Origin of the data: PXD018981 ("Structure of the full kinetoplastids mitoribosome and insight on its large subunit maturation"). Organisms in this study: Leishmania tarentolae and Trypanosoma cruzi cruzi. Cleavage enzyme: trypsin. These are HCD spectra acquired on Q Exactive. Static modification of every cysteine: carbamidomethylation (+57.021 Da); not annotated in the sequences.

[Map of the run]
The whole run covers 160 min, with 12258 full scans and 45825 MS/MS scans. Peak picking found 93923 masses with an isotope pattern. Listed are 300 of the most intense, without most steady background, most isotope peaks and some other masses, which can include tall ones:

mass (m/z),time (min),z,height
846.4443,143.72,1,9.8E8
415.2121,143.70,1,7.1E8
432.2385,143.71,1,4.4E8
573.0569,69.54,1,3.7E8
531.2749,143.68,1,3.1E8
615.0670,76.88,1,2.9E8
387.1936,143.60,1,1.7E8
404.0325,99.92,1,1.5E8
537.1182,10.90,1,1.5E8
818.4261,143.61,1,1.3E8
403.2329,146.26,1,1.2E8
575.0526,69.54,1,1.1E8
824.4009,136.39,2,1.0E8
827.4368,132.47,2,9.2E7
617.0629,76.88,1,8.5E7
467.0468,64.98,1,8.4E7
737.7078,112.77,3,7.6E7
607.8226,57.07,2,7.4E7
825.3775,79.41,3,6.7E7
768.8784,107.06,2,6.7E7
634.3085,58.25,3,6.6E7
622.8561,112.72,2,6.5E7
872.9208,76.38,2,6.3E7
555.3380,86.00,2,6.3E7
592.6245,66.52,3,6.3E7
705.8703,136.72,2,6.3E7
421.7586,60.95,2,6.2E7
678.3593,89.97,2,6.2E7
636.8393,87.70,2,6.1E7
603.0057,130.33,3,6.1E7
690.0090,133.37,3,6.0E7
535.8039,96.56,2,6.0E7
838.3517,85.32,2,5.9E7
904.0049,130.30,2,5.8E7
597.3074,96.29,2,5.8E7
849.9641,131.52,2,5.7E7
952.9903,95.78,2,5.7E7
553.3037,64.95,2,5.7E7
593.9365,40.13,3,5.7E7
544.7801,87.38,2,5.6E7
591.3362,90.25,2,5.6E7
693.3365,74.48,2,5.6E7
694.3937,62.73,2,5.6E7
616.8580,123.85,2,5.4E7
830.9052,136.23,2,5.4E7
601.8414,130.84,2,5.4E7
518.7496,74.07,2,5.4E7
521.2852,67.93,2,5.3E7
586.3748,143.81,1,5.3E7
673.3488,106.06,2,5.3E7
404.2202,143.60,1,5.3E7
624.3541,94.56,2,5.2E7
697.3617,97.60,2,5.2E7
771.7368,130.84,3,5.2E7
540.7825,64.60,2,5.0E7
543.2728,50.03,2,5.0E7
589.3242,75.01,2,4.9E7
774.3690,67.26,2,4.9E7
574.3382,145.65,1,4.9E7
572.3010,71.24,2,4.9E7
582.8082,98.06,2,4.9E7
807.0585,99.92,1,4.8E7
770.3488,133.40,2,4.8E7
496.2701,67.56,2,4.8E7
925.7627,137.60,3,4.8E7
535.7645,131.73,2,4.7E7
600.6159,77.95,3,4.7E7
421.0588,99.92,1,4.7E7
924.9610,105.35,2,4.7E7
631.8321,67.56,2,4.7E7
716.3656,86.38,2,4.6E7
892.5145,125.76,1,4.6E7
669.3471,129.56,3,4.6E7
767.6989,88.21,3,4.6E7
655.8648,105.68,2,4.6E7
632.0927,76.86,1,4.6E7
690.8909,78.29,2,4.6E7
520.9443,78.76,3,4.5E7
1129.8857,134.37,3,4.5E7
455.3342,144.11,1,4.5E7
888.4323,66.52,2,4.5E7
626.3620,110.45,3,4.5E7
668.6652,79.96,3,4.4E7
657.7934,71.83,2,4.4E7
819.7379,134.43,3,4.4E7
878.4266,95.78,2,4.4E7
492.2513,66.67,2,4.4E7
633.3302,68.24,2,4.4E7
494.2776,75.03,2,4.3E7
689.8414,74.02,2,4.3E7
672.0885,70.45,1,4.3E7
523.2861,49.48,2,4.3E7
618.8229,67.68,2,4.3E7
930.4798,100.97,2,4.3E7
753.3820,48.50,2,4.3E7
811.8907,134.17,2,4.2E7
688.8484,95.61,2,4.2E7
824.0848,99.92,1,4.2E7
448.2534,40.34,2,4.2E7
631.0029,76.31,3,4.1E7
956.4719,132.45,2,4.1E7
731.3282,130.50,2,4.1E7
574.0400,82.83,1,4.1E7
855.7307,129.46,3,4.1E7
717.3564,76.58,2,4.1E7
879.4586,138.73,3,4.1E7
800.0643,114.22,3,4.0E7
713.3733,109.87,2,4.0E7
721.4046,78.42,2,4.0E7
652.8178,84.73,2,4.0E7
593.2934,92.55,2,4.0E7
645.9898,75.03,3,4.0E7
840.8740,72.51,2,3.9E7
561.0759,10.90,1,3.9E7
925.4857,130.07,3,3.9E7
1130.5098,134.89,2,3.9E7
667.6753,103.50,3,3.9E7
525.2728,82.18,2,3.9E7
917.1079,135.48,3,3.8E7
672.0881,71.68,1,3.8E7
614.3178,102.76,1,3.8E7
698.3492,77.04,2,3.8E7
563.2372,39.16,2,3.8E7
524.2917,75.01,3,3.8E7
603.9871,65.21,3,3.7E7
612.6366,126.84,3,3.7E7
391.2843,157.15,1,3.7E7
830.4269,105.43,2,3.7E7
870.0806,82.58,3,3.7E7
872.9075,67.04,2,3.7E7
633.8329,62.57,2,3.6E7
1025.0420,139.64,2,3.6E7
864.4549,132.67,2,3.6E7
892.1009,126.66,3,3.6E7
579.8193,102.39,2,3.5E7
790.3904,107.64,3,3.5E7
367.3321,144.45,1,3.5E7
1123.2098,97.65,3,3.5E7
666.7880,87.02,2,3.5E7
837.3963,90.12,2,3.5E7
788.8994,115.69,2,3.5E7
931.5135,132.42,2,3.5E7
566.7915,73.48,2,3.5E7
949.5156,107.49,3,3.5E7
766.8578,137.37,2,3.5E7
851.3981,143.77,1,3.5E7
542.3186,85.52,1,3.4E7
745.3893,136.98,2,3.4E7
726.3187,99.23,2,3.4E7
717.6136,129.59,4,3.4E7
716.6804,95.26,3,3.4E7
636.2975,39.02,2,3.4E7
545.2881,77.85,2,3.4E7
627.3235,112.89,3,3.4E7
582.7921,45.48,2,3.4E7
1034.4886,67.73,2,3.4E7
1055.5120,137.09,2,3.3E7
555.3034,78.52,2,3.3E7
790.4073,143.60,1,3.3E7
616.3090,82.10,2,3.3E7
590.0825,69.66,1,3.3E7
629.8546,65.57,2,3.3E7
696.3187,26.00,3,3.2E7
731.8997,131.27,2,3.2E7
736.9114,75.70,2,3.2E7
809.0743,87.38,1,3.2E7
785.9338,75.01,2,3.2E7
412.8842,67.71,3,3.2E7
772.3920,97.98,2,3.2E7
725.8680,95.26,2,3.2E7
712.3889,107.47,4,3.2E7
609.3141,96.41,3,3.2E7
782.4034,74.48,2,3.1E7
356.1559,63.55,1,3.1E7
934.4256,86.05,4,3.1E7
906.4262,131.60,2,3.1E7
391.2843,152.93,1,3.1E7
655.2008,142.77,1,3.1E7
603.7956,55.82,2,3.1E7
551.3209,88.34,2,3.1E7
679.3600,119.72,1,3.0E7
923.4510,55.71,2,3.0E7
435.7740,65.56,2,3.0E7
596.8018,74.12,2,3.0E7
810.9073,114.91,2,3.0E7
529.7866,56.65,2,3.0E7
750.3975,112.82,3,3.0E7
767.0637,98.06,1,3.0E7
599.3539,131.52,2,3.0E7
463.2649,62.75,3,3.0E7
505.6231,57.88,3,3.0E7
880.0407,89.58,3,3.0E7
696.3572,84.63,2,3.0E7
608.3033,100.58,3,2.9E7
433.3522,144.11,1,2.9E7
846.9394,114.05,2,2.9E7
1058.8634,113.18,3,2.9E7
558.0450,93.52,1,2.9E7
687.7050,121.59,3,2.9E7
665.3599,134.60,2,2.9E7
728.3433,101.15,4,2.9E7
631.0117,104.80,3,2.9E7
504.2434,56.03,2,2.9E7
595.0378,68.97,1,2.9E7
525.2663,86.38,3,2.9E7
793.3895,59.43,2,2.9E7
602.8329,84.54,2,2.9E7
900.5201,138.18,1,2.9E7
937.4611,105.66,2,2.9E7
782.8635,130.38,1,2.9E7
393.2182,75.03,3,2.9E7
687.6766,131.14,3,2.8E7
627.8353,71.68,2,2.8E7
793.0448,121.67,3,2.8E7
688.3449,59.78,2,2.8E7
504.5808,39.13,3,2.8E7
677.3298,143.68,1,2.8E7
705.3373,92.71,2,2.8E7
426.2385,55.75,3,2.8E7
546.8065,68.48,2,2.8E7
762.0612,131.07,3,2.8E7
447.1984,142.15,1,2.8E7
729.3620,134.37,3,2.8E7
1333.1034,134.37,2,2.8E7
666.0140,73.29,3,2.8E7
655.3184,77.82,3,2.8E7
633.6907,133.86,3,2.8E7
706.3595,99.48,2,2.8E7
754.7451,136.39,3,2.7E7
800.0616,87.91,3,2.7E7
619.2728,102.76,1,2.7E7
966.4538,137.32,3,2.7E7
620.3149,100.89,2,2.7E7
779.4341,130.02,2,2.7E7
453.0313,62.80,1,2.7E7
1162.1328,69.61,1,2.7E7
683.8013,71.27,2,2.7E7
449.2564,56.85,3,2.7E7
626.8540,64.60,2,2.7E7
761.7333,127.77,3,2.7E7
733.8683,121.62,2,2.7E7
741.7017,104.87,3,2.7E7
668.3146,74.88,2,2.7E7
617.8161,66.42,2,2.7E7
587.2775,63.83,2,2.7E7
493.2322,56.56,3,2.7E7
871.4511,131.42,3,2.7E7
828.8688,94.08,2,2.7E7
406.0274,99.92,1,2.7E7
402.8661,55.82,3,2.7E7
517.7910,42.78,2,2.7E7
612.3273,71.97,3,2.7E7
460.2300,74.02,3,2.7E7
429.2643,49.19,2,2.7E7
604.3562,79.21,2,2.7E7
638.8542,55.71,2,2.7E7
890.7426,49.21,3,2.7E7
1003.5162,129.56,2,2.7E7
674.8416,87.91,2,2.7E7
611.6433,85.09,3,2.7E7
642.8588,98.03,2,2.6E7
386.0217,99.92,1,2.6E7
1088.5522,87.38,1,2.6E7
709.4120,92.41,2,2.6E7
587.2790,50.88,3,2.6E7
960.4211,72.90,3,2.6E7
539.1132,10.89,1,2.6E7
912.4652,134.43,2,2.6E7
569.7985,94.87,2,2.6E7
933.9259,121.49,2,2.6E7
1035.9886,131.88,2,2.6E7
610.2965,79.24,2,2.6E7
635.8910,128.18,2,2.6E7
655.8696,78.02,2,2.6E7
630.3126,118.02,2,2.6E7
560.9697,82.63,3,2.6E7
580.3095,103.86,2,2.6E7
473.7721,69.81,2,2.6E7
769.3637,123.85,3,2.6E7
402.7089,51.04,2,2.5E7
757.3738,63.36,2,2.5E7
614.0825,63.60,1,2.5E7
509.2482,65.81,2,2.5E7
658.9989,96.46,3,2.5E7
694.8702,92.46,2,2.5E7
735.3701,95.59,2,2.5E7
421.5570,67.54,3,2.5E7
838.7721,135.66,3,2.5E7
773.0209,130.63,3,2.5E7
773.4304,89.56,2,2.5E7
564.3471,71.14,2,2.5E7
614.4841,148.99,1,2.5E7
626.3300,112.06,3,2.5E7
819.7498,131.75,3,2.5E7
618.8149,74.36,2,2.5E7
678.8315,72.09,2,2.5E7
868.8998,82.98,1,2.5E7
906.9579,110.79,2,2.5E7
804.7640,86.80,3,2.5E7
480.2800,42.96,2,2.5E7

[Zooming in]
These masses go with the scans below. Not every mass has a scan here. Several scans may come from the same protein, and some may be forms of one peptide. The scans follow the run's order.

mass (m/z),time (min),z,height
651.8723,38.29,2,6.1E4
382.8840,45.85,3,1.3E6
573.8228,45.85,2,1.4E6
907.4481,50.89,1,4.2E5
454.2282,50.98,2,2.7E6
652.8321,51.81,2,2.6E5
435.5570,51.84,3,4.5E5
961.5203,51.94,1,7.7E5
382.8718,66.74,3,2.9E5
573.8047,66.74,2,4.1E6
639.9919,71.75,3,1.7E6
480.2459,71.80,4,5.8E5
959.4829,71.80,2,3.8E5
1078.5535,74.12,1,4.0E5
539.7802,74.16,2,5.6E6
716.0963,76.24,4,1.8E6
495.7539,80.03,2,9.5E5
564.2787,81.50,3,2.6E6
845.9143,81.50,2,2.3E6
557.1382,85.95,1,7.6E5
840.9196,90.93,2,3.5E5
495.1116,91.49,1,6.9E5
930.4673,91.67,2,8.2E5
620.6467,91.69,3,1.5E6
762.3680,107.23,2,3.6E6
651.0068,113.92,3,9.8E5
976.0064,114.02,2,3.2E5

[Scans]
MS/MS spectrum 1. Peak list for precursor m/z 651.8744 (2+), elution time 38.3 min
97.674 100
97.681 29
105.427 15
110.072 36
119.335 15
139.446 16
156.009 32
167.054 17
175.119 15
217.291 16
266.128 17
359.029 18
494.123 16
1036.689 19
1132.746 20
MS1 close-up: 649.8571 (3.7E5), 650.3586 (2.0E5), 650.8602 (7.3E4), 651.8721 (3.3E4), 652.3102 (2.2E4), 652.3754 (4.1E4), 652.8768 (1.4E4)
Ions assigned: imm. H (110.072) | y1 (175.119) | b3 (266.128)
Candidate sequences: {"GHAAAILGPSPRR": "45%"}

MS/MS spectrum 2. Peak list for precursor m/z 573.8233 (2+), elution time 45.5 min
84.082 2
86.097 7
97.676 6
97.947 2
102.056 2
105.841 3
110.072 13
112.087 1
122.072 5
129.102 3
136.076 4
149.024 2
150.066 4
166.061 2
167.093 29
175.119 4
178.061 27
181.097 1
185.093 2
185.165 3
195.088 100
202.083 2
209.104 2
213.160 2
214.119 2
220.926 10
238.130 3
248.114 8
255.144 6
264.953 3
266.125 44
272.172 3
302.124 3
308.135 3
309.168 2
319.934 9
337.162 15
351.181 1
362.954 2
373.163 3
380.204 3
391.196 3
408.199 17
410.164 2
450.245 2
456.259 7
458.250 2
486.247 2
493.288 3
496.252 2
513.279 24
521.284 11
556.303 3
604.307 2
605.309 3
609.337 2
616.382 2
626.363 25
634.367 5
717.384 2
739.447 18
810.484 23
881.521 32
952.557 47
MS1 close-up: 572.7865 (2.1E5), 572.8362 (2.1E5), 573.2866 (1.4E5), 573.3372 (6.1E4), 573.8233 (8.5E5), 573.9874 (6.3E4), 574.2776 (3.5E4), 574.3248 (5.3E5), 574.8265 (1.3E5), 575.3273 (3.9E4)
Ions assigned: imm. L/I (86.097) | imm. H (110.072) | imm. R-NH3 (112.087) | a2 (167.093) | y1 (175.119) | int(PS) (185.093) | b2 (195.088) | int(HA) (209.104) | int(AAA) (214.119) | a3 (238.130) | b3-H2O (248.114) | y2-NH3 (255.144) | b3 (266.125) | y2 (272.172) | a4 (309.168) | b4 (337.162) | a5 (380.204) | b5 (408.199) | y4 (456.259) | a6 (493.288) | y5-NH3 (496.252) | y5 (513.279) | b6 (521.284) | y6-NH3 (609.337) | y6 (626.363) | b7 (634.367) | y7 (739.447) | y8 (810.484) | y9 (881.521) | y10 (952.557)
Candidate sequences: {"GHAAAILGPSPR": "99%"}

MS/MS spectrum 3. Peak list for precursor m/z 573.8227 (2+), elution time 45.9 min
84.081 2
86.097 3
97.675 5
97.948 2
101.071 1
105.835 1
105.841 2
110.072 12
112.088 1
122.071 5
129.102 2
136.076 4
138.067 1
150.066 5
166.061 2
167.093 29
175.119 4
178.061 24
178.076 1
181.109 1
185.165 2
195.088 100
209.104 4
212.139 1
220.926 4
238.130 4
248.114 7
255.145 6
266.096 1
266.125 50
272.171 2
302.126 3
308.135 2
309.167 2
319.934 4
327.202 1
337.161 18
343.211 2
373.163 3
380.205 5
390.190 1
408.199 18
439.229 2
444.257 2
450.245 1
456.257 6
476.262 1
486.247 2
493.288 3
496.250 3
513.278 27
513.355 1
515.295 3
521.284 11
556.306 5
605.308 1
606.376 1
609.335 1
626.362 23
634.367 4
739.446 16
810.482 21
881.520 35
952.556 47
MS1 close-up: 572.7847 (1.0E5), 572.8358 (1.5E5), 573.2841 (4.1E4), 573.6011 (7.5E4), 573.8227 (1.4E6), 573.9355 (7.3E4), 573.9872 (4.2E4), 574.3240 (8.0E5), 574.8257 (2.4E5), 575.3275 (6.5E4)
Same precursor as scan 2 and at about the same time. Shared peaks include that scan's y2, y4, y5, y6, y7, y8, y9 and y10.
Ions assigned: imm. L/I (86.097) | imm. H (110.072) | imm. R-NH3 (112.088) | a2 (167.093) | y1 (175.119) | int(HA-CO) (181.109) | b2 (195.088) | int(HA) (209.104) | a3 (238.130) | b3-H2O (248.114) | y2-NH3 (255.145) | b3 (266.125) | y2 (272.171) | a4 (309.167) | int(AAAI) (327.202) | b4 (337.161) | a5 (380.205) | b5-H2O (390.190) | b5 (408.199) | y4-NH3 (439.229) | y4 (456.257) | a6 (493.288) | y5-NH3 (496.250) | y5 (513.278) | b6 (521.284) | a7 (606.376) | y6-NH3 (609.335) | y6 (626.362) | b7 (634.367) | y7 (739.446) | y8 (810.482) | y9 (881.520) | y10 (952.556)
Candidate sequences: {"GHAAAILGPSPR": "99%"}

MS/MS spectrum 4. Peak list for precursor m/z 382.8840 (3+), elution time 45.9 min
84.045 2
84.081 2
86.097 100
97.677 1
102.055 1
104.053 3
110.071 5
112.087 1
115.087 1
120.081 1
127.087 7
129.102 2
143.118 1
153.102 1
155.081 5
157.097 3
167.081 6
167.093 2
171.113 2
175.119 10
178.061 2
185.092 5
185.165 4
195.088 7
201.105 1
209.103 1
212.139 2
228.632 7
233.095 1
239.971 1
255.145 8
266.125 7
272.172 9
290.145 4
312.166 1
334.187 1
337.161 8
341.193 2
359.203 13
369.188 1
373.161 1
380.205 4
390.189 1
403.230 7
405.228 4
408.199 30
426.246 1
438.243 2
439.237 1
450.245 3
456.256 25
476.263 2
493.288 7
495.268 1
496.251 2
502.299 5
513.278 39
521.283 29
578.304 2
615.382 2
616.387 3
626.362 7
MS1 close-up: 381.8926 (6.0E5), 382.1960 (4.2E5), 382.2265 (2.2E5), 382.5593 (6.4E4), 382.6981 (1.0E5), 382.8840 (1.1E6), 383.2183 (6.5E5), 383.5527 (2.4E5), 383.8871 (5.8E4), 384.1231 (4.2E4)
Same neutral mass as scan 3, at another charge and at about the same time. Shared peaks include that scan's b4, b5, b6, y1, y2, y4, y5 and y6.
Ions assigned: imm. L/I (86.097) | imm. H (110.071) | imm. R-NH3 (112.087) | int(GP-CO) (127.087) | int(LG-CO) (143.118) | int(GP) (155.081) | int(PS-CO) (157.097) | int(PS-H2O) (167.081) | a2 (167.093) | int(LG) (171.113) | y1 (175.119) | int(PS) (185.092) | b2 (195.088) | int(HA) (209.103) | y4++ (228.632) | y2-NH3 (255.145) | b3 (266.125) | y2 (272.172) | b4 (337.161) | y3-H2O (341.193) | y3 (359.203) | a5 (380.205) | b5-H2O (390.189) | b5 (408.199) | b10++ (438.243) | y4 (456.256) | a6 (493.288) | y5-H2O (495.268) | y5-NH3 (496.251) | y5 (513.278) | b6 (521.283) | y6 (626.362)
Candidate sequences: {"GHAAAILGPSPR": "99%"}

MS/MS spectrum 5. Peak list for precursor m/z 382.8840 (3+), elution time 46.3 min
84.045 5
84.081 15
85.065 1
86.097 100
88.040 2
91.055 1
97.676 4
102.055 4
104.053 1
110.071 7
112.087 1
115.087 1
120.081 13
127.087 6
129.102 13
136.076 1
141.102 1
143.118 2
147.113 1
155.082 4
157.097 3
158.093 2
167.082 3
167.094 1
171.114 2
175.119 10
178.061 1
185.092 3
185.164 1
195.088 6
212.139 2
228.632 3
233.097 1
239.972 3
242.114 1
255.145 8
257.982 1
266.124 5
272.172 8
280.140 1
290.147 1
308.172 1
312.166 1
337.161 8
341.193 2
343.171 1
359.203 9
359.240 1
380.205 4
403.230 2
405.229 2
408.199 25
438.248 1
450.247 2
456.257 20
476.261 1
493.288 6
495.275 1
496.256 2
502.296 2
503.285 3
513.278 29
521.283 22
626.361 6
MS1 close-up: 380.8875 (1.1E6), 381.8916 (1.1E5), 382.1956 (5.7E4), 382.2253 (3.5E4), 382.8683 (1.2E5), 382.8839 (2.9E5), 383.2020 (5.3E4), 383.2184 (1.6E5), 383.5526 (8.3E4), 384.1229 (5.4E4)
The same precursor as scan 4 and at about the same time. Shared peaks include that scan's b6, y1, y2, y3, y4, y4++, y5 and y6.
Ions assigned: imm. L/I (86.097) | imm. H (110.071) | imm. R-NH3 (112.087) | int(GP-CO) (127.087) | int(LG-CO) (143.118) | int(GP) (155.082) | int(PS-CO) (157.097) | y1-NH3 (158.093) | int(PS-H2O) (167.082) | a2 (167.094) | int(LG) (171.114) | y1 (175.119) | int(PS) (185.092) | b2 (195.088) | y4++ (228.632) | int(GPS) (242.114) | y2-NH3 (255.145) | b3 (266.124) | y2 (272.172) | int(HAA) (280.140) | b4 (337.161) | y3-H2O (341.193) | y3 (359.203) | a5 (380.205) | b5 (408.199) | y4-H2O (438.248) | y4 (456.257) | a6 (493.288) | y5-NH3 (496.256) | y5 (513.278) | b6 (521.283) | y6 (626.361)
Candidate sequences: {"GHAAAILGPSPR": "99%"}

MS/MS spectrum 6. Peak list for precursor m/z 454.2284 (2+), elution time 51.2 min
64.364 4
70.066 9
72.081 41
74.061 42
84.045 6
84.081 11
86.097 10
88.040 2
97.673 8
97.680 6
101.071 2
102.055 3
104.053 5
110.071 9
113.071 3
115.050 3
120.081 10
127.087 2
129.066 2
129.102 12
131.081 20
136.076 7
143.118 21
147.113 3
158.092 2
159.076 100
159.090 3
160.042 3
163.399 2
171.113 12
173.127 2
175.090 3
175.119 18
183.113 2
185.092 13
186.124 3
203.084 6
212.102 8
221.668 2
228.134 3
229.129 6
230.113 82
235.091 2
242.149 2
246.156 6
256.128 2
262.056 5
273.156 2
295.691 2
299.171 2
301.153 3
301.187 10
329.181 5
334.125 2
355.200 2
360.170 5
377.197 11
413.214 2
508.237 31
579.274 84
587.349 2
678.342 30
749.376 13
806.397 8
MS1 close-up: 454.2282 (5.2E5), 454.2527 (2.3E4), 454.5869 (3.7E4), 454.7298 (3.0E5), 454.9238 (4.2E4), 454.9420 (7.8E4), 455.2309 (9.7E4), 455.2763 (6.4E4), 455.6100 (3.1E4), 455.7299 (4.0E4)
Ions assigned: imm. V (72.081) | a1 (74.061) | int(GA-CO) (101.071) | imm. M (104.053) | int(GA) (129.066) | a2 (131.081) | int(AV-CO) (143.118) | y1-NH3 (158.092) | b2 (159.076) | int(AV) (171.113) | int(AM-CO) (175.090) | y1 (175.119) | int(AM) (203.084) | b3-H2O (212.102) | int(GAV) (228.134) | y2-NH3 (229.129) | b3 (230.113) | int(AVA) (242.149) | y2 (246.156) | int(GAVA) (299.171) | a4 (301.187) | b4 (329.181) | int(AMM) (334.125) | y3-NH3 (360.170) | y3 (377.197) | y4 (508.237) | y5 (579.274) | y6 (678.342) | y7 (749.376) | y8 (806.397)
Candidate sequences: {"TGAVAMMAR": "99%"}

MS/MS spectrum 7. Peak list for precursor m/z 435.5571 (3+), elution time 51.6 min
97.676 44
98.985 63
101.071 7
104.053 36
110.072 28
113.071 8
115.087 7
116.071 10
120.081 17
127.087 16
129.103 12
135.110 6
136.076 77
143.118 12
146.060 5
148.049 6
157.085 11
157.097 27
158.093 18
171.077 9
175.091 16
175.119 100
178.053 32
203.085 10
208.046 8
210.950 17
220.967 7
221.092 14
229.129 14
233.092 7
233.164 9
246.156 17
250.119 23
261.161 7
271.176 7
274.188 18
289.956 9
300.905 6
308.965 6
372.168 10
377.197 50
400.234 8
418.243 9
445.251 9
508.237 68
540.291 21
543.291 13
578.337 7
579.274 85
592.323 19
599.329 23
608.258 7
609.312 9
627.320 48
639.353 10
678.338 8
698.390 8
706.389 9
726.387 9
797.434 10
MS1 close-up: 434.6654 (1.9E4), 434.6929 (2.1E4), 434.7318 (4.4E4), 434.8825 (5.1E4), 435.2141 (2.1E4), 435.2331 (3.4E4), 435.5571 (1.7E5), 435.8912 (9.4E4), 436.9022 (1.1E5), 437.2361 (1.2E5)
Against scan 6, this peptide measures about 397.21 Da heavier. The peaks in common include that scan's y1, y2, y3, y4, y5 and y6. Shifted by that mass: scan 6's b3 to 627.320 (b7 here), b4 to 726.387 (b8 here).
Ions assigned: imm. M (104.053) | a2 (157.097) | y1-NH3 (158.093) | int(AM-CO) (175.091) | y1 (175.119) | int(AM) (203.085) | y2-NH3 (229.129) | y2 (246.156) | y3 (377.197) | y4 (508.237) | int(PGRTGA) (540.291) | y5 (579.274) | a7 (599.329) | y12++ (609.312) | b7 (627.320) | y6 (678.338) | a8 (698.390) | b8 (726.387) | b9 (797.434)
Candidate sequences: {"SPGRTGAVAMMAR": "99%"}

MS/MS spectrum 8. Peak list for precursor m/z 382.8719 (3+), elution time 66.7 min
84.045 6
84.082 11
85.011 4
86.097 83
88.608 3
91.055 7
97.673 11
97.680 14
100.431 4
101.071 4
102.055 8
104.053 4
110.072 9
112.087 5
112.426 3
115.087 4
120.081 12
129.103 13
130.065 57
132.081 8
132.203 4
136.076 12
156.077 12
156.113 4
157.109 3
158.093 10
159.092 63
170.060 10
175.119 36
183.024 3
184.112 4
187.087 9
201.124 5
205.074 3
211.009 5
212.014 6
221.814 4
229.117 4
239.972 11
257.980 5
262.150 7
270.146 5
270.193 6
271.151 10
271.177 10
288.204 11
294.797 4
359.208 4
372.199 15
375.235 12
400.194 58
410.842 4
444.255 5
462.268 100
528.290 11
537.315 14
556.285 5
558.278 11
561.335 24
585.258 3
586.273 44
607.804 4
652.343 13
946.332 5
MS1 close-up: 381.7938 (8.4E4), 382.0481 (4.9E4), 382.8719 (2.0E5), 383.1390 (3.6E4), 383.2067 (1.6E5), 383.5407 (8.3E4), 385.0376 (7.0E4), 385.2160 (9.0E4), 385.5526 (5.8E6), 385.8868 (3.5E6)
Ions assigned: imm. E-H2O (84.045) | imm. L/I (86.097) | imm. E (102.055) | imm. R-NH3 (112.087) | y1-H2O (157.109) | y1-NH3 (158.093) | imm. W (159.092) | y1 (175.119) | int(SL) (201.124) | y2-H2O (270.193) | b2 (271.151) | y2-NH3 (271.177) | y2 (288.204) | a3 (372.199) | y3 (375.235) | b3 (400.194) | y4-H2O (444.255) | y4 (462.268) | a4 (558.278) | y5 (561.335) | b4 (586.273)
Candidate sequences: {"RNEWVSSLR": "99%"}

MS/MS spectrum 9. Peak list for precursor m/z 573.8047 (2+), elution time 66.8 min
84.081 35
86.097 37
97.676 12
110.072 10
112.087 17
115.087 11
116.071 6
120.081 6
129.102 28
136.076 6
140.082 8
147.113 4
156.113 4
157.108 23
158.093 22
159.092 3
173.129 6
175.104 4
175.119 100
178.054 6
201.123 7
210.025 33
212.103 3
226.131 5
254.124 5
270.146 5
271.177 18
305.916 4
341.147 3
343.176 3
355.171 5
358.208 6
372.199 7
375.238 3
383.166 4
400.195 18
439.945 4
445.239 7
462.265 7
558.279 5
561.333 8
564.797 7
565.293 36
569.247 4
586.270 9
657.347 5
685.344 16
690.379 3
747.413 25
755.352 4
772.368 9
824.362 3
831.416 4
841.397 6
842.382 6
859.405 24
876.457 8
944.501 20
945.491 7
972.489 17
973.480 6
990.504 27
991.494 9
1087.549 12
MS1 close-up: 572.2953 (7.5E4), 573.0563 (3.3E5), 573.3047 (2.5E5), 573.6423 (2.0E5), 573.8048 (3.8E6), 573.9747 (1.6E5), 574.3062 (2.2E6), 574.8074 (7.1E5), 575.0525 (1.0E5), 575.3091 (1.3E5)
Same neutral mass as scan 8, at another charge and at about the same time. Shared peaks include scan 8's b3, b4, y1, y3, y4 and y5.
Ions assigned: imm. L/I (86.097) | imm. R-NH3 (112.087) | y1-H2O (157.108) | y1-NH3 (158.093) | imm. W (159.092) | int(SL-CO) (173.129) | y1 (175.119) | int(SL) (201.123) | b2-NH3 (254.124) | y2-NH3 (271.177) | b5++ (343.176) | y3-NH3 (358.208) | a3 (372.199) | y3 (375.238) | b3-NH3 (383.166) | b3 (400.195) | y4-NH3 (445.239) | y4 (462.265) | a4 (558.279) | y5 (561.333) | p-H2O++ (564.797) | p-NH3++ (565.293) | b4-NH3 (569.247) | b4 (586.270) | a5 (657.347) | b5 (685.344) | y6 (747.413) | b6-NH3 (755.352) | b6 (772.368) | b7-H2O (841.397) | b7-NH3 (842.382) | b7 (859.405) | y7 (876.457) | a8 (944.501) | b8 (972.489) | y8-NH3 (973.480) | y8 (990.504)
Candidate sequences: {"RNEWVSSLR": "99%"}

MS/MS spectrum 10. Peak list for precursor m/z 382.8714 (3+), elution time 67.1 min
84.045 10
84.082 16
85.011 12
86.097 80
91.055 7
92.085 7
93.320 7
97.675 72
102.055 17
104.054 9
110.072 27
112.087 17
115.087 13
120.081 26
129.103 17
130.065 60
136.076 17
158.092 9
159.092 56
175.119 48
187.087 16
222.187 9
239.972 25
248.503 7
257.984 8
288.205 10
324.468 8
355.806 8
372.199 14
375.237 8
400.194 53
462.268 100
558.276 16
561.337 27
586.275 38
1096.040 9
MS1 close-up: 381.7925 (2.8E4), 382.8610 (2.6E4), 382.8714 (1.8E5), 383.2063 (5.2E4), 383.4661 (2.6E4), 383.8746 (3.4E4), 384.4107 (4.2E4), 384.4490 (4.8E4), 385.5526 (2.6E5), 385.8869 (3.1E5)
The same precursor as scan 8 and at about the same time. The peaks in common include scan 8's b3, b4, y1, y2, y3, y4 and y5.
Ions assigned: imm. E-H2O (84.045) | imm. L/I (86.097) | imm. E (102.055) | imm. R-NH3 (112.087) | y1-NH3 (158.092) | imm. W (159.092) | y1 (175.119) | y2 (288.205) | a3 (372.199) | y3 (375.237) | b3 (400.194) | y4 (462.268) | a4 (558.276) | y5 (561.337) | b4 (586.275)
Candidate sequences: {"RNEWVSSLR": "99%"}

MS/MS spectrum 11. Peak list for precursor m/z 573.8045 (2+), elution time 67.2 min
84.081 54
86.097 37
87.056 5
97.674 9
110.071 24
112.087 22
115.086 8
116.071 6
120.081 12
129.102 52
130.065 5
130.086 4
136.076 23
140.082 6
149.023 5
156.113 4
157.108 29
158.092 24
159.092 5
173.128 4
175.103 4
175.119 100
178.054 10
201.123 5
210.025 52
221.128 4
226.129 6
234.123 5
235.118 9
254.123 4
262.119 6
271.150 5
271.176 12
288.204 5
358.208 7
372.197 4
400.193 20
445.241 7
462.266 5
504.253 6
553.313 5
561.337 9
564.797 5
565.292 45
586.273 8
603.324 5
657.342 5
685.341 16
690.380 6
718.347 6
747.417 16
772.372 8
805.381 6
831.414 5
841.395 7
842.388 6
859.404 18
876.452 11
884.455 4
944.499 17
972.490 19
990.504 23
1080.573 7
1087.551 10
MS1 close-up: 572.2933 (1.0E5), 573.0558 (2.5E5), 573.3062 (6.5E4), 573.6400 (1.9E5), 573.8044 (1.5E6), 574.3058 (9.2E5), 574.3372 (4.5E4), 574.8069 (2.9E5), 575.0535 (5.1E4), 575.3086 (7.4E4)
Same precursor as scan 9 and at about the same time. Recurring here: that scan's b7, b8, y1, y4, y5, y6, y7 and y8.
Ions assigned: imm. L/I (86.097) | imm. N (87.056) | imm. R-NH3 (112.087) | y1-H2O (157.108) | y1-NH3 (158.092) | imm. W (159.092) | int(SL-CO) (173.128) | y1 (175.119) | int(SL) (201.123) | b2-NH3 (254.123) | b2 (271.150) | y2-NH3 (271.176) | y2 (288.204) | y3-NH3 (358.208) | a3 (372.197) | b3 (400.193) | y4-NH3 (445.241) | y4 (462.266) | y5 (561.337) | p-H2O++ (564.797) | p-NH3++ (565.292) | b4 (586.273) | a5 (657.342) | b5 (685.341) | y6 (747.417) | b6 (772.372) | a7 (831.414) | b7-H2O (841.395) | b7 (859.404) | y7 (876.452) | a8 (944.499) | b8 (972.490) | y8 (990.504)
Candidate sequences: {"RNEWVSSLR": "99%"}

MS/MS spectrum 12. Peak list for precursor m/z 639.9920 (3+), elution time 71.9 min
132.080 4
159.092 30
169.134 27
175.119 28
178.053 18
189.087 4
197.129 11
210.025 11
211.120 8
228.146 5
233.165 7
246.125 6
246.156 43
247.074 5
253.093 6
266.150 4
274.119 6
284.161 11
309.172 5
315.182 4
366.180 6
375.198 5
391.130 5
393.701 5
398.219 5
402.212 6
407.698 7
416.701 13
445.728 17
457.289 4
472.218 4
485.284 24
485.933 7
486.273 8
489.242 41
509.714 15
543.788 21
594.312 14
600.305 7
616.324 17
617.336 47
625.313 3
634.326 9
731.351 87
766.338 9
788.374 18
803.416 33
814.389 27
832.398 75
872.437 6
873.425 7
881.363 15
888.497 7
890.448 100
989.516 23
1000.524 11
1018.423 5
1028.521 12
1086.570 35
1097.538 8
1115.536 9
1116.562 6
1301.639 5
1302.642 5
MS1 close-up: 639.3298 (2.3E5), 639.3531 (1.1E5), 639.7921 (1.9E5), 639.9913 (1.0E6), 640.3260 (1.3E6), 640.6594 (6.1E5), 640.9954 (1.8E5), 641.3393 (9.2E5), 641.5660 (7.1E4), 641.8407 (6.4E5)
Ions assigned: imm. W (159.092) | int(PV-CO) (169.134) | y1 (175.119) | int(PV) (197.129) | b2-NH3 (211.120) | b2 (228.146) | int(SW-CO) (246.125) | y2 (246.156) | int(MD) (247.074) | int(PVS-H2O) (266.150) | int(SW) (274.119) | int(PVS) (284.161) | y5++ (309.172) | int(WK) (315.182) | b7++ (366.180) | y3 (375.198) | y6-NH3++ (393.701) | y6++ (402.212) | b8-H2O++ (407.698) | b8++ (416.701) | y7++ (445.728) | a5 (457.289) | y4-NH3 (472.218) | b5 (485.284) | y4 (489.242) | y9++ (543.788) | y10++ (594.312) | y5-NH3 (600.305) | b6 (616.324) | y5 (617.336) | b7 (731.351) | y6 (803.416) | b8-H2O (814.389) | b8 (832.398) | y7-NH3 (873.425) | y7 (890.448) | y8 (989.516) | a10 (1000.524) | b10 (1028.521) | y9 (1086.570) | b11-H2O (1097.538) | b12 (1301.639) | y11 (1302.642)
Candidate sequences: {"ARGTVMDTPVSWKNEAR": "99%"}

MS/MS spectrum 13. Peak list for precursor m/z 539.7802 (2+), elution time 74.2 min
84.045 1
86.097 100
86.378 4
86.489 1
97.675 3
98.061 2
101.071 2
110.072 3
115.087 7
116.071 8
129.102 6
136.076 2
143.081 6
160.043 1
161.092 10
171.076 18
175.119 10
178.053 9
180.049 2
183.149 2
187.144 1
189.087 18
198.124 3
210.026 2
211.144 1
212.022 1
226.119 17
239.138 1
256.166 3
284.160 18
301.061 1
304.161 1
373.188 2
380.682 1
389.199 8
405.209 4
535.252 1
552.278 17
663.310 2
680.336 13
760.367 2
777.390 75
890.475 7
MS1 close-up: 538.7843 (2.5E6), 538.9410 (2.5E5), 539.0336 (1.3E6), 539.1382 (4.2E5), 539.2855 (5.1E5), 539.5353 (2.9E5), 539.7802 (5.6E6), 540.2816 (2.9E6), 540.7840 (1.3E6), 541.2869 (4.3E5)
Ions assigned: imm. E-H2O (84.045) | imm. L/I (86.097) | imm. Q (101.071) | a2 (161.092) | b2-H2O (171.076) | y1 (175.119) | int(LP-CO) (183.149) | b2 (189.087) | int(PQ-CO) (198.124) | int(LP) (211.144) | int(PQ) (226.119) | b3-H2O (284.160) | y2 (304.161) | int(PQF) (373.188) | y6-NH3++ (380.682) | y6++ (389.199) | y3 (405.209) | y4-NH3 (535.252) | y4 (552.278) | y5-NH3 (663.310) | y5 (680.336) | y6-NH3 (760.367) | y6 (777.390) | y7 (890.475)
Candidate sequences: {"STLPQFTER": "99%"}

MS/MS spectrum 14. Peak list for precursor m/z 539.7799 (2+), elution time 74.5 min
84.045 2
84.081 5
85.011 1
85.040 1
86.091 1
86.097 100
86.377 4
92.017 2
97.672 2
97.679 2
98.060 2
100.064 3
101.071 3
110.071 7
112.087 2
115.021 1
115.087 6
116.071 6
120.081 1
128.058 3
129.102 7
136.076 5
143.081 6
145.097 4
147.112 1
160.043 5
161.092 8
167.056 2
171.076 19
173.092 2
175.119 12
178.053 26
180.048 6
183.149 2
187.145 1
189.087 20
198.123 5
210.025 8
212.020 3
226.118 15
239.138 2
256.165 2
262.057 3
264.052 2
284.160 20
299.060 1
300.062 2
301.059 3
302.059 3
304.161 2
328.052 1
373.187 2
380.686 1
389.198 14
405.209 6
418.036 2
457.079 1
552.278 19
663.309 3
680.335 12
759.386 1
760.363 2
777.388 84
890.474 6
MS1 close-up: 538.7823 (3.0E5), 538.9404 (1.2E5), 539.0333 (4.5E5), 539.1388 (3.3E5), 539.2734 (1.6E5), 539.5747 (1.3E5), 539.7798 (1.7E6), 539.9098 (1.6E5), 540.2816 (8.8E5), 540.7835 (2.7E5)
The same precursor as scan 13 and at about the same time. Recurring here: scan 13's y1, y2, y3, y4, y5, y6, y6++ and y7.
Ions assigned: imm. E-H2O (84.045) | imm. L/I (86.097) | imm. Q (101.071) | imm. R-NH3 (112.087) | imm. F (120.081) | a2 (161.092) | b2-H2O (171.076) | y1 (175.119) | b2 (189.087) | int(PQ-CO) (198.123) | int(PQ) (226.118) | b3-H2O (284.160) | y2 (304.161) | int(PQF) (373.187) | y6-NH3++ (380.686) | y6++ (389.198) | y3 (405.209) | y4 (552.278) | y5-NH3 (663.309) | y5 (680.335) | y6-NH3 (760.363) | y6 (777.388) | y7 (890.474)
Candidate sequences: {"STLPQFTER": "99%"}

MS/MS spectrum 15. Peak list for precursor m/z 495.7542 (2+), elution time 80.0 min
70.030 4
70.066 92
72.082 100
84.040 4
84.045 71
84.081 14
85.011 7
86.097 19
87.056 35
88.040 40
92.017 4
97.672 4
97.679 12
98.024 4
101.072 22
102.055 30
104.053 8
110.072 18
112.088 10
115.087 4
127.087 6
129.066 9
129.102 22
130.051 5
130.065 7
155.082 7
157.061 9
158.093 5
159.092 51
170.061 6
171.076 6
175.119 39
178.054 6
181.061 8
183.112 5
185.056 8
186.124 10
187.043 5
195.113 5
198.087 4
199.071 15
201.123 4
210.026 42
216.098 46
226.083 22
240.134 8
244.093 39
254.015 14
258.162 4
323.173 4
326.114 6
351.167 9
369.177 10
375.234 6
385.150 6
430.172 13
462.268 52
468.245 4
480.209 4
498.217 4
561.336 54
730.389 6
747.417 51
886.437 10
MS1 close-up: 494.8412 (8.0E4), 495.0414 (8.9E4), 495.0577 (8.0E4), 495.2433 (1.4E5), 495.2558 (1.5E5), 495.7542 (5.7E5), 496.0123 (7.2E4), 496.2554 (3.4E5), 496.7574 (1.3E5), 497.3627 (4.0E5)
Against scan 10, this peptide measures about 156.10 Da lighter. Recurring here: scan 10's y1, y3, y4 and y5. Shifted by that mass: scan 10's b3 to 244.093 (b2 here), b4 to 430.172 (b3 here).
Ions assigned: imm. V (72.082) | imm. E-H2O (84.045) | imm. L/I (86.097) | a1 (87.056) | imm. E (102.055) | imm. R-NH3 (112.088) | y1-NH3 (158.093) | imm. W (159.092) | y1 (175.119) | int(SL-H2O) (183.112) | int(SL) (201.123) | a2 (216.098) | b2-H2O (226.083) | b2 (244.093) | y3 (375.234) | b3 (430.172) | y4 (462.268) | y5 (561.336) | y6-NH3 (730.389) | y6 (747.417)
Candidate sequences: {"NEWVSSLR": "99%"}

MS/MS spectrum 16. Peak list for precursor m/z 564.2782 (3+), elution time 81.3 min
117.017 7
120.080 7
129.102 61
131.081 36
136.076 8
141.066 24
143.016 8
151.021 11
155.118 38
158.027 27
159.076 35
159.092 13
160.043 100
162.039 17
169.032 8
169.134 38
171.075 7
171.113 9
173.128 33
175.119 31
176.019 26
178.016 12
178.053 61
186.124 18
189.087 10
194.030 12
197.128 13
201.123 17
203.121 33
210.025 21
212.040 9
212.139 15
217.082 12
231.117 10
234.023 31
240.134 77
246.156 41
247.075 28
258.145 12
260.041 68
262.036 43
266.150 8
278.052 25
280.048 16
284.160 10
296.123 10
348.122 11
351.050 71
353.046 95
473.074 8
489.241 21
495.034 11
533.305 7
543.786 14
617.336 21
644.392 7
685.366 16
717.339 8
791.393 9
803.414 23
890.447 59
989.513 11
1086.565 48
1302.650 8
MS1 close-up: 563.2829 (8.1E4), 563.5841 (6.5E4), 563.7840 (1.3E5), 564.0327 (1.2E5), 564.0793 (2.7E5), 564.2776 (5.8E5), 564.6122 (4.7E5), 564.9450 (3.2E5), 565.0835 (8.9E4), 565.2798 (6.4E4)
Against scan 12, the neutral mass is about 227.14 Da lighter. Shared peaks include that scan's y4, y5, y6, y7, y8, y9, y9++ and y11. Moved by the same mass: that scan's b5 to 258.145 (b3 here).
Ions assigned: a2 (131.081) | b2-H2O (141.066) | b2 (159.076) | imm. W (159.092) | y1 (175.119) | b3-H2O (240.134) | y2 (246.156) | b3 (258.145) | int(PVS-H2O) (266.150) | int(PVS) (284.160) | int(MDT) (348.122) | y4 (489.241) | y9++ (543.786) | y5 (617.336) | y12++ (717.339) | y6 (803.414) | y7 (890.447) | y8 (989.513) | y9 (1086.565) | y11 (1302.650)
Candidate sequences: {"GTVMDTPVSWKNEAR": "99%"}

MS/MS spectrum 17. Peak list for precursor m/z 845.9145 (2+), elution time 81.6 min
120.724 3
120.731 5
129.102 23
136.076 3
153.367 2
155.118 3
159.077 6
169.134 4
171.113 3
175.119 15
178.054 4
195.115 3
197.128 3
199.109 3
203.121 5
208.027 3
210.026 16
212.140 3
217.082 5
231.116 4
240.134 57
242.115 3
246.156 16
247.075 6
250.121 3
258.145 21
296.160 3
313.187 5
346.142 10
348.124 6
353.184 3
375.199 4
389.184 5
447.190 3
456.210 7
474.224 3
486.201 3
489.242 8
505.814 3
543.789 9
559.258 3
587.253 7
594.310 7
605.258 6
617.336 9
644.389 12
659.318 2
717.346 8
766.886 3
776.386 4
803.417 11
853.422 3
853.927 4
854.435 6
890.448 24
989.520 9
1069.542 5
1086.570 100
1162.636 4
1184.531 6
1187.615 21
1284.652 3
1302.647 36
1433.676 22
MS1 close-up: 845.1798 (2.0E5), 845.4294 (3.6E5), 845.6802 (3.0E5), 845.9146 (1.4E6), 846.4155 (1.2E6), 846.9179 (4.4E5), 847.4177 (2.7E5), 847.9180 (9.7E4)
The same neutral mass as scan 16, at another charge and at about the same time. Shared peaks include that scan's y5, y6, y7, y8, y9, y9++, y11 and y12++.
Ions assigned: b2 (159.077) | int(PV-CO) (169.134) | int(TP-CO) (171.113) | y1 (175.119) | int(PV) (197.128) | int(TP) (199.109) | int(VM-CO) (203.121) | int(DT) (217.082) | int(VM) (231.116) | b3-H2O (240.134) | y2 (246.156) | int(MD) (247.075) | b3 (258.145) | int(VMD) (346.142) | int(MDT) (348.124) | y3 (375.199) | b4 (389.184) | int(TVMD) (447.190) | b5-H2O (486.201) | y4 (489.242) | y9++ (543.789) | b6-H2O (587.253) | y10++ (594.310) | b6 (605.258) | y5 (617.336) | y12++ (717.346) | y13++ (766.886) | y6 (803.417) | y7 (890.448) | y8 (989.520) | y9-NH3 (1069.542) | y9 (1086.570) | y10 (1187.615) | y11 (1302.647) | y12 (1433.676)
Candidate sequences: {"GTVMDTPVSWKNEAR": "99%"}

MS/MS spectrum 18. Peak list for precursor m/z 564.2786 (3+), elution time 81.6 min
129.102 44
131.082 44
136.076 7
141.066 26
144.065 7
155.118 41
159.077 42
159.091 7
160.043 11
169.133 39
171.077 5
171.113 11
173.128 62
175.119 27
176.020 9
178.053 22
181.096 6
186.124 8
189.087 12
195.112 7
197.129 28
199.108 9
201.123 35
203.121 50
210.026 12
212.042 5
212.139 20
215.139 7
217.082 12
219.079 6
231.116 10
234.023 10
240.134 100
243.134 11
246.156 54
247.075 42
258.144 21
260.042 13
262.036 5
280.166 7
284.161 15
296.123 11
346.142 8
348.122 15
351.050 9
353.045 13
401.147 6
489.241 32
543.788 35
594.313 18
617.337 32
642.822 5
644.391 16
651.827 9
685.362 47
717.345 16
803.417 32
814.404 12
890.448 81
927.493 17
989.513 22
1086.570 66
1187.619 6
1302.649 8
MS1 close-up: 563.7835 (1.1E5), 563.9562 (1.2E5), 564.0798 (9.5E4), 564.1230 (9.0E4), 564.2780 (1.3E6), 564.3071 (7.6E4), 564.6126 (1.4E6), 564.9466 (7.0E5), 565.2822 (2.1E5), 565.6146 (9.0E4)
The same neutral mass as scan 17, at another charge and at about the same time. Recurring here: that scan's y7, y8, y9, y9++, y10, y10++, y11 and y12++.
Ions assigned: a2 (131.082) | b2-H2O (141.066) | b2 (159.077) | imm. W (159.091) | int(PV-CO) (169.133) | int(TP-CO) (171.113) | int(TV-CO) (173.128) | y1 (175.119) | int(TP-H2O) (181.096) | int(DT-CO) (189.087) | int(PV) (197.129) | int(TP) (199.108) | int(TV) (201.123) | int(VM-CO) (203.121) | int(DT) (217.082) | int(MD-CO) (219.079) | int(VM) (231.116) | b3-H2O (240.134) | y2 (246.156) | int(MD) (247.075) | b3 (258.144) | int(PVS) (284.161) | int(VMD) (346.142) | int(MDT) (348.122) | y4 (489.241) | y9++ (543.788) | y10++ (594.313) | y5 (617.337) | y11-H2O++ (642.822) | y11++ (651.827) | y12++ (717.345) | y6 (803.417) | y7 (890.448) | y8 (989.513) | y9 (1086.570) | y10 (1187.619) | y11 (1302.649)
Candidate sequences: {"GTVMDTPVSWKNEAR": "99%"}

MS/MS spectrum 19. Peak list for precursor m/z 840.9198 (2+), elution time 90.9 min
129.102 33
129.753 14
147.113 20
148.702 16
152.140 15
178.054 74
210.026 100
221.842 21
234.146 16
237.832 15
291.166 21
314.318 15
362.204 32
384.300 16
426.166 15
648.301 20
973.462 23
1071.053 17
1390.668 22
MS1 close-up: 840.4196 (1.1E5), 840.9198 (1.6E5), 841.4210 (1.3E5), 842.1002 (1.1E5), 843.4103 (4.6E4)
Ions assigned: y1-H2O (129.102) | y1 (147.113) | y2 (234.146) | y3 (291.166) | y4 (362.204) | b5 (648.301) | b8 (973.462)
Candidate sequences: {"RTVCMPVELTMAGSK isolated at M+1": "90%"}

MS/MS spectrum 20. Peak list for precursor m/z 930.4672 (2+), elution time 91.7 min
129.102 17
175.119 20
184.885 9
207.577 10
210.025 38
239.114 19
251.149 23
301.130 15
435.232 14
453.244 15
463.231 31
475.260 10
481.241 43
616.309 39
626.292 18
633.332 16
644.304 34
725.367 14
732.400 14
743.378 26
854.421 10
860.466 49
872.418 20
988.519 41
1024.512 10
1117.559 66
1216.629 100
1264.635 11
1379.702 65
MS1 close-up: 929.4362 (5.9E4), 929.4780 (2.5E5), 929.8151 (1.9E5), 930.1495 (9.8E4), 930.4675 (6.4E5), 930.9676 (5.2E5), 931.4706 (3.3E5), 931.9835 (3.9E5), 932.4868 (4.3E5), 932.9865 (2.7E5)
Ions assigned: y1 (175.119) | int(TH) (239.114) | int(HY) (301.130) | a4 (453.244) | b4-H2O (463.231) | y5 (475.260) | b4 (481.241) | y7-NH3 (616.309) | b5-H2O (626.292) | y7 (633.332) | b5 (644.304) | b6-H2O (725.367) | y8 (732.400) | b6 (743.378) | y10 (860.466) | b7 (872.418) | y11 (988.519) | y12 (1117.559) | y13 (1216.629) | y14 (1379.702)
Candidate sequences: {"ELTHYVEQGAVSAAASAR": "99%"}

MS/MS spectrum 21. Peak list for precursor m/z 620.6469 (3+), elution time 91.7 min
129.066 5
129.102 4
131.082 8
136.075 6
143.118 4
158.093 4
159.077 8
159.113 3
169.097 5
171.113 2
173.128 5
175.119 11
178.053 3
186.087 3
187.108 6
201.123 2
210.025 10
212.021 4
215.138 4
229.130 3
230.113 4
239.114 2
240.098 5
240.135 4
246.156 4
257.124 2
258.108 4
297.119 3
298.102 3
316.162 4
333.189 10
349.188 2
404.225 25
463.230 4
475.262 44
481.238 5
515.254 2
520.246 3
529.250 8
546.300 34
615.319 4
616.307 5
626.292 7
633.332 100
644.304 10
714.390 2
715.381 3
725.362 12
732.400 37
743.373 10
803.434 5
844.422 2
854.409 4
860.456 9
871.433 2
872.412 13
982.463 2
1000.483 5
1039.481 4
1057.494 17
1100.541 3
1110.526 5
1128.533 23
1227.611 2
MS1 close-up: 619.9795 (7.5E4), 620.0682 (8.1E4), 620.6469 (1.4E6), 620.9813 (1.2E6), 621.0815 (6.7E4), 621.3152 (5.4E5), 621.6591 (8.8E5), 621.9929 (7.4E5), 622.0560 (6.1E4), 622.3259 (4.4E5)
The same neutral mass as scan 20, at another charge and at about the same time. Shared peaks include scan 20's b5, b6, b7, y1, y5, y7, y8 and y10.
Ions assigned: int(GA) (129.066) | int(SA-CO) (131.082) | imm. Y (136.075) | int(AV-CO) (143.118) | y1-NH3 (158.093) | int(SA) (159.077) | int(VS-CO) (159.113) | int(VS-H2O) (169.097) | int(AV) (171.113) | y1 (175.119) | int(QG) (186.087) | int(VS) (187.108) | a2 (215.138) | y2-NH3 (229.130) | int(SAA) (230.113) | int(TH) (239.114) | int(EQ-H2O) (240.098) | y2 (246.156) | int(QGA) (257.124) | int(EQ) (258.108) | y3-NH3 (316.162) | y3 (333.189) | y4 (404.225) | b4-H2O (463.230) | y5 (475.262) | b4 (481.238) | b9-H2O++ (520.246) | b9++ (529.250) | y6 (546.300) | y7-H2O (615.319) | y7-NH3 (616.307) | b5-H2O (626.292) | y7 (633.332) | b5 (644.304) | y8-H2O (714.390) | a6 (715.381) | b6-H2O (725.362) | y8 (732.400) | b6 (743.373) | y9 (803.434) | a7 (844.422) | b7-H2O (854.409) | y10 (860.456) | b7 (872.412) | b8-H2O (982.463) | b8 (1000.483) | b9-H2O (1039.481) | b9 (1057.494) | y12-NH3 (1100.541) | b10-H2O (1110.526) | b10 (1128.533) | b11 (1227.611)
Candidate sequences: {"ELTHYVEQGAVSAAASAR": "99%"}

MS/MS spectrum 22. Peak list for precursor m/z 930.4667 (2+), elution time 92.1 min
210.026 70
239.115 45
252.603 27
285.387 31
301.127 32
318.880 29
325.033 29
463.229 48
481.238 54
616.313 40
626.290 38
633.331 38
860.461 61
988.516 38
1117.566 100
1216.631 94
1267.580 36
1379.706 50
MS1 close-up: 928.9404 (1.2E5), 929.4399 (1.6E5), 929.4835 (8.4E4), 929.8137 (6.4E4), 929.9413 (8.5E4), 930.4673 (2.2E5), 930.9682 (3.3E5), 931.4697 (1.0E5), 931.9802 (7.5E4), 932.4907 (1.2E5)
The same neutral mass as scan 21, at another charge and at about the same time. Shared peaks include scan 21's b4, y7 and y10.
Ions assigned: int(TH) (239.115) | b4-H2O (463.229) | b4 (481.238) | y7-NH3 (616.313) | b5-H2O (626.290) | y7 (633.331) | y10 (860.461) | y11 (988.516) | y12 (1117.566) | y13 (1216.631) | y14 (1379.706)
Candidate sequences: {"ELTHYVEQGAVSAAASAR": "90%"}

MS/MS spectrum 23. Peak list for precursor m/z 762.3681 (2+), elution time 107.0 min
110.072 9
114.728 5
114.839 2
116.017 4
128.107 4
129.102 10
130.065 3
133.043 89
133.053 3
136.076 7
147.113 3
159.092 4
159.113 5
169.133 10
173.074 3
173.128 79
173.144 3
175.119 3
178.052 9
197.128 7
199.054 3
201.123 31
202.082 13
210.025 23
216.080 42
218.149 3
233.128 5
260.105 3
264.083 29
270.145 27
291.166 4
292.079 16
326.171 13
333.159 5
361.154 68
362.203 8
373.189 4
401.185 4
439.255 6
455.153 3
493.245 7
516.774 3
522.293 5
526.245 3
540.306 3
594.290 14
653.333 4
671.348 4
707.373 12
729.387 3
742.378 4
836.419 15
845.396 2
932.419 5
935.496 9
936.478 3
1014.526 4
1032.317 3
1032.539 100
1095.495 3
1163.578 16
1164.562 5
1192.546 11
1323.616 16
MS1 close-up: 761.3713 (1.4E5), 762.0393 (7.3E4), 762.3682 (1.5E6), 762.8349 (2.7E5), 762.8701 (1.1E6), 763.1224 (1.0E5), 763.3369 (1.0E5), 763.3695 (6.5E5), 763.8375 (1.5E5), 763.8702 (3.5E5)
Ions assigned: y1-H2O (129.102) | imm. C(cam) (133.043) | y1 (147.113) | int(PV-CO) (169.133) | a2 (173.128) | int(PV) (197.128) | b2 (201.123) | int(VC) (260.105) | int(CM-CO) (264.083) | y3 (291.166) | int(CM) (292.079) | int(PVE) (326.171) | a3 (333.159) | b3 (361.154) | y4 (362.203) | int(PVEL) (439.255) | y5 (493.245) | y10++ (516.774) | int(PVELT) (540.306) | y6 (594.290) | y7 (707.373) | y8 (836.419) | y10-H2O (1014.526) | y10 (1032.539) | y11 (1163.578) | y12 (1323.616)
Candidate sequences: {"TVCMPVELTMAGSK": "99%"}
Apparently also in the isolation window: SNMPYSGYVYGMR/2 at m/z 762.84, with y1 (175.119) | b2 (202.082) | y4 (526.245) | y7 (845.396) | y9 (1095.495) | y10 (1192.546)

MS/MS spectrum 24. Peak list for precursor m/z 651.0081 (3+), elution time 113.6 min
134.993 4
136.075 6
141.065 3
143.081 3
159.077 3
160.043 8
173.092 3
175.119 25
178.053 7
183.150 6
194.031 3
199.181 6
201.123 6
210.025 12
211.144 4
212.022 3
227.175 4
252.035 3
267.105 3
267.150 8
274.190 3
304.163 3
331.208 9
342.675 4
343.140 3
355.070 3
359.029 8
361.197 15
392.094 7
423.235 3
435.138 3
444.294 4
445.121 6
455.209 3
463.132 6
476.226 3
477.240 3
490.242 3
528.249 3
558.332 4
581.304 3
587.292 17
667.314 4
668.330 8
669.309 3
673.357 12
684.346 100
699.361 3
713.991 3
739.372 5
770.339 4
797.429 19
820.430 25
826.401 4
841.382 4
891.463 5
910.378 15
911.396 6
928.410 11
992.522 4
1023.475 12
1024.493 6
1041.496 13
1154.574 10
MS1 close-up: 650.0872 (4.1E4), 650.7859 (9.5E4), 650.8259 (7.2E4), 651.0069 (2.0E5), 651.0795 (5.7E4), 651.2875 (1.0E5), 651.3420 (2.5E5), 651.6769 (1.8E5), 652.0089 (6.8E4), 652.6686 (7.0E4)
Ions assigned: int(AS-H2O) (141.065) | b2 (143.081) | int(AS) (159.077) | int(TA) (173.092) | y1 (175.119) | int(LP-CO) (183.150) | int(LL-CO) (199.181) | int(SL) (201.123) | int(LP) (211.144) | int(LL) (227.175) | y5++ (342.675) | y2 (361.197) | y3 (490.242) | y4 (587.292) | y5-NH3 (667.314) | y5 (684.346) | b8 (770.339) | y6 (797.429) | b9 (841.382) | b10 (928.410) | b11-H2O (1023.475) | b11 (1041.496) | b12 (1154.574)
Candidate sequences: {"AASSHNTTASLLLPPEWR": "99%"}

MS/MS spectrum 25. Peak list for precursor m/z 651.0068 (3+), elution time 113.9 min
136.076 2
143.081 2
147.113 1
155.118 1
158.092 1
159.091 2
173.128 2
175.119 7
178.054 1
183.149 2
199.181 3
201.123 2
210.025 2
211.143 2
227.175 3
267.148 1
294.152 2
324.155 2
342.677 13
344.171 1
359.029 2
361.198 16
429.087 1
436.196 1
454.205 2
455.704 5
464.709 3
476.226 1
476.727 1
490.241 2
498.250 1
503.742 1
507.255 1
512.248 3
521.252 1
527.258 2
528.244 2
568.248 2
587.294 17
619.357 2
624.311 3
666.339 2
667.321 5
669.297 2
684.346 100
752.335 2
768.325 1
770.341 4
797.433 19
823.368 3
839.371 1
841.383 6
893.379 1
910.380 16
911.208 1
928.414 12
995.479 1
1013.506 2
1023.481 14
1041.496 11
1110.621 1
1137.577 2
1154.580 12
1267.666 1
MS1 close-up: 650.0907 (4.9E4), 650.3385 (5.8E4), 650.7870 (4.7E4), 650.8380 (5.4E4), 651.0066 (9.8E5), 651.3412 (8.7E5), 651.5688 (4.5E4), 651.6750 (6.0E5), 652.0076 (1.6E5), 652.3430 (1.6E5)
The same precursor as scan 24 and at about the same time. The peaks in common include scan 24's b12, y1, y2, y3, y4, y5, y5++ and y6.
Ions assigned: b2 (143.081) | y1-NH3 (158.092) | imm. W (159.091) | int(SL-CO) (173.128) | y1 (175.119) | int(LP-CO) (183.149) | int(LL-CO) (199.181) | int(SL) (201.123) | int(LP) (211.143) | int(LL) (227.175) | y4++ (294.152) | int(PPE) (324.155) | y5++ (342.677) | y2-NH3 (344.171) | y2 (361.198) | b5-H2O (436.196) | b5 (454.205) | b10-H2O++ (455.704) | b10++ (464.709) | y3 (490.241) | b11-H2O++ (512.248) | b11++ (521.252) | b6 (568.248) | y4 (587.294) | y5-H2O (666.339) | y5-NH3 (667.321) | b7 (669.297) | y5 (684.346) | b8-H2O (752.335) | b8 (770.341) | y6 (797.433) | b9-H2O (823.368) | b9 (841.383) | b10 (928.414) | a11 (1013.506) | b11-H2O (1023.481) | b11 (1041.496) | y9 (1110.621) | b12 (1154.580) | b13 (1267.666)
Candidate sequences: {"AASSHNTTASLLLPPEWR": "99%"}

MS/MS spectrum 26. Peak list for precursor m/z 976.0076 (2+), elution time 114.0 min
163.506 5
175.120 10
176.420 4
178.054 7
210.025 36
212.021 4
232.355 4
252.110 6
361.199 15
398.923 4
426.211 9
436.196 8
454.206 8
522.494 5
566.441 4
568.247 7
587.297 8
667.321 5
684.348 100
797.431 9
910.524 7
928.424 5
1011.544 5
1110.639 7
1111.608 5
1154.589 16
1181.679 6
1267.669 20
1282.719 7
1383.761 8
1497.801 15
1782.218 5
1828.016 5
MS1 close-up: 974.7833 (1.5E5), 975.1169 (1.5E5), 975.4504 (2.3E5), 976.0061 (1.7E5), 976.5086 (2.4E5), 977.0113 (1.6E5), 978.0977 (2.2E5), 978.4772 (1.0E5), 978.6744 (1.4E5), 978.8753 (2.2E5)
The same neutral mass as scan 24, in a different charge state and at about the same time. Recurring here: scan 24's b10, b12, y1, y2, y4, y5 and y6.
Ions assigned: y1 (175.120) | int(HN) (252.110) | y2 (361.199) | a5 (426.211) | b5-H2O (436.196) | b5 (454.206) | b6 (568.247) | y4 (587.297) | y5-NH3 (667.321) | y5 (684.348) | y6 (797.431) | y7 (910.524) | b10 (928.424) | y9 (1110.639) | b12 (1154.589) | y10 (1181.679) | b13 (1267.669) | y11 (1282.719) | y12 (1383.761) | y13 (1497.801)
Candidate sequences: {"AASSHNTTASLLLPPEWR": "99%"}

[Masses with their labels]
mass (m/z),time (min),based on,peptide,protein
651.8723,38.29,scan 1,GHAAAILGPSPRR (only a guess),"Uncharacterized protein (A0A640KTJ0), if the peptide is right"
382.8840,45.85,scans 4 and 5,GHAAAILGPSPR,Uncharacterized protein (A0A640KTJ0)
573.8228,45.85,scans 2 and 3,GHAAAILGPSPR,Uncharacterized protein (A0A640KTJ0)
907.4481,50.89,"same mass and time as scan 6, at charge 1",TGAVAMMAR,Uncharacterized protein (A0A640KTJ0)
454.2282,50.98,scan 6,TGAVAMMAR,Uncharacterized protein (A0A640KTJ0)
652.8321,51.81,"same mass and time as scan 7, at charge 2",SPGRTGAVAMMAR,Uncharacterized protein (A0A640KTJ0)
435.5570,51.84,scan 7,SPGRTGAVAMMAR,Uncharacterized protein (A0A640KTJ0)
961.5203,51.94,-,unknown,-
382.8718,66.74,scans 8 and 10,RNEWVSSLR,Uncharacterized protein (A0A640KTJ0)
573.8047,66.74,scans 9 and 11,RNEWVSSLR,Uncharacterized protein (A0A640KTJ0)
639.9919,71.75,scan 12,ARGTVMDTPVSWKNEAR,Uncharacterized protein (A0A640KTJ0)
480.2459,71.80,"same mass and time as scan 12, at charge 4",ARGTVMDTPVSWKNEAR,Uncharacterized protein (A0A640KTJ0)
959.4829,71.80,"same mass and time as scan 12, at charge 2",ARGTVMDTPVSWKNEAR,Uncharacterized protein (A0A640KTJ0)
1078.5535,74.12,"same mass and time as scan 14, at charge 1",STLPQFTER,Uncharacterized protein (A0A640KTJ0)
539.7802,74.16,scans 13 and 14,STLPQFTER,Uncharacterized protein (A0A640KTJ0)
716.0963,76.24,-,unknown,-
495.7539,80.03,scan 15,NEWVSSLR,Uncharacterized protein (A0A640KTJ0)
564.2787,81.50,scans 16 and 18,GTVMDTPVSWKNEAR,Uncharacterized protein (A0A640KTJ0)
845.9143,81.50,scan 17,GTVMDTPVSWKNEAR,Uncharacterized protein (A0A640KTJ0)
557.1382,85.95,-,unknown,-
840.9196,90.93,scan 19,RTVCMPVELTMAGSK isolated at M+1,Uncharacterized protein (A0A640KTJ0)
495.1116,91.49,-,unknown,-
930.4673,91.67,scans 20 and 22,ELTHYVEQGAVSAAASAR,Uncharacterized protein (A0A640KTJ0)
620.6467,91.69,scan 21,ELTHYVEQGAVSAAASAR,Uncharacterized protein (A0A640KTJ0)
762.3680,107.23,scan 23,TVCMPVELTMAGSK,Uncharacterized protein (A0A640KTJ0)
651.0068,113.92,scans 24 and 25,AASSHNTTASLLLPPEWR,Uncharacterized protein (A0A640KTJ0)
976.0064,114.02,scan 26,AASSHNTTASLLLPPEWR,Uncharacterized protein (A0A640KTJ0)

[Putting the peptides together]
- Scans 2, 3, 4, 5, 6, 7, 8, 9, 10, 11, 12, 13, 14, 15, 16, 17, 18, 19, 20, 21, 22, 23, 24, 25 and 26: 12 peptides of Uncharacterized protein (LtaPh_3437000, A0A640KTJ0). These scans cover residues 2-32, 40-51, 57-74, 132-146 and 153-187 of its 296 residues. Scan 1 may belong here too.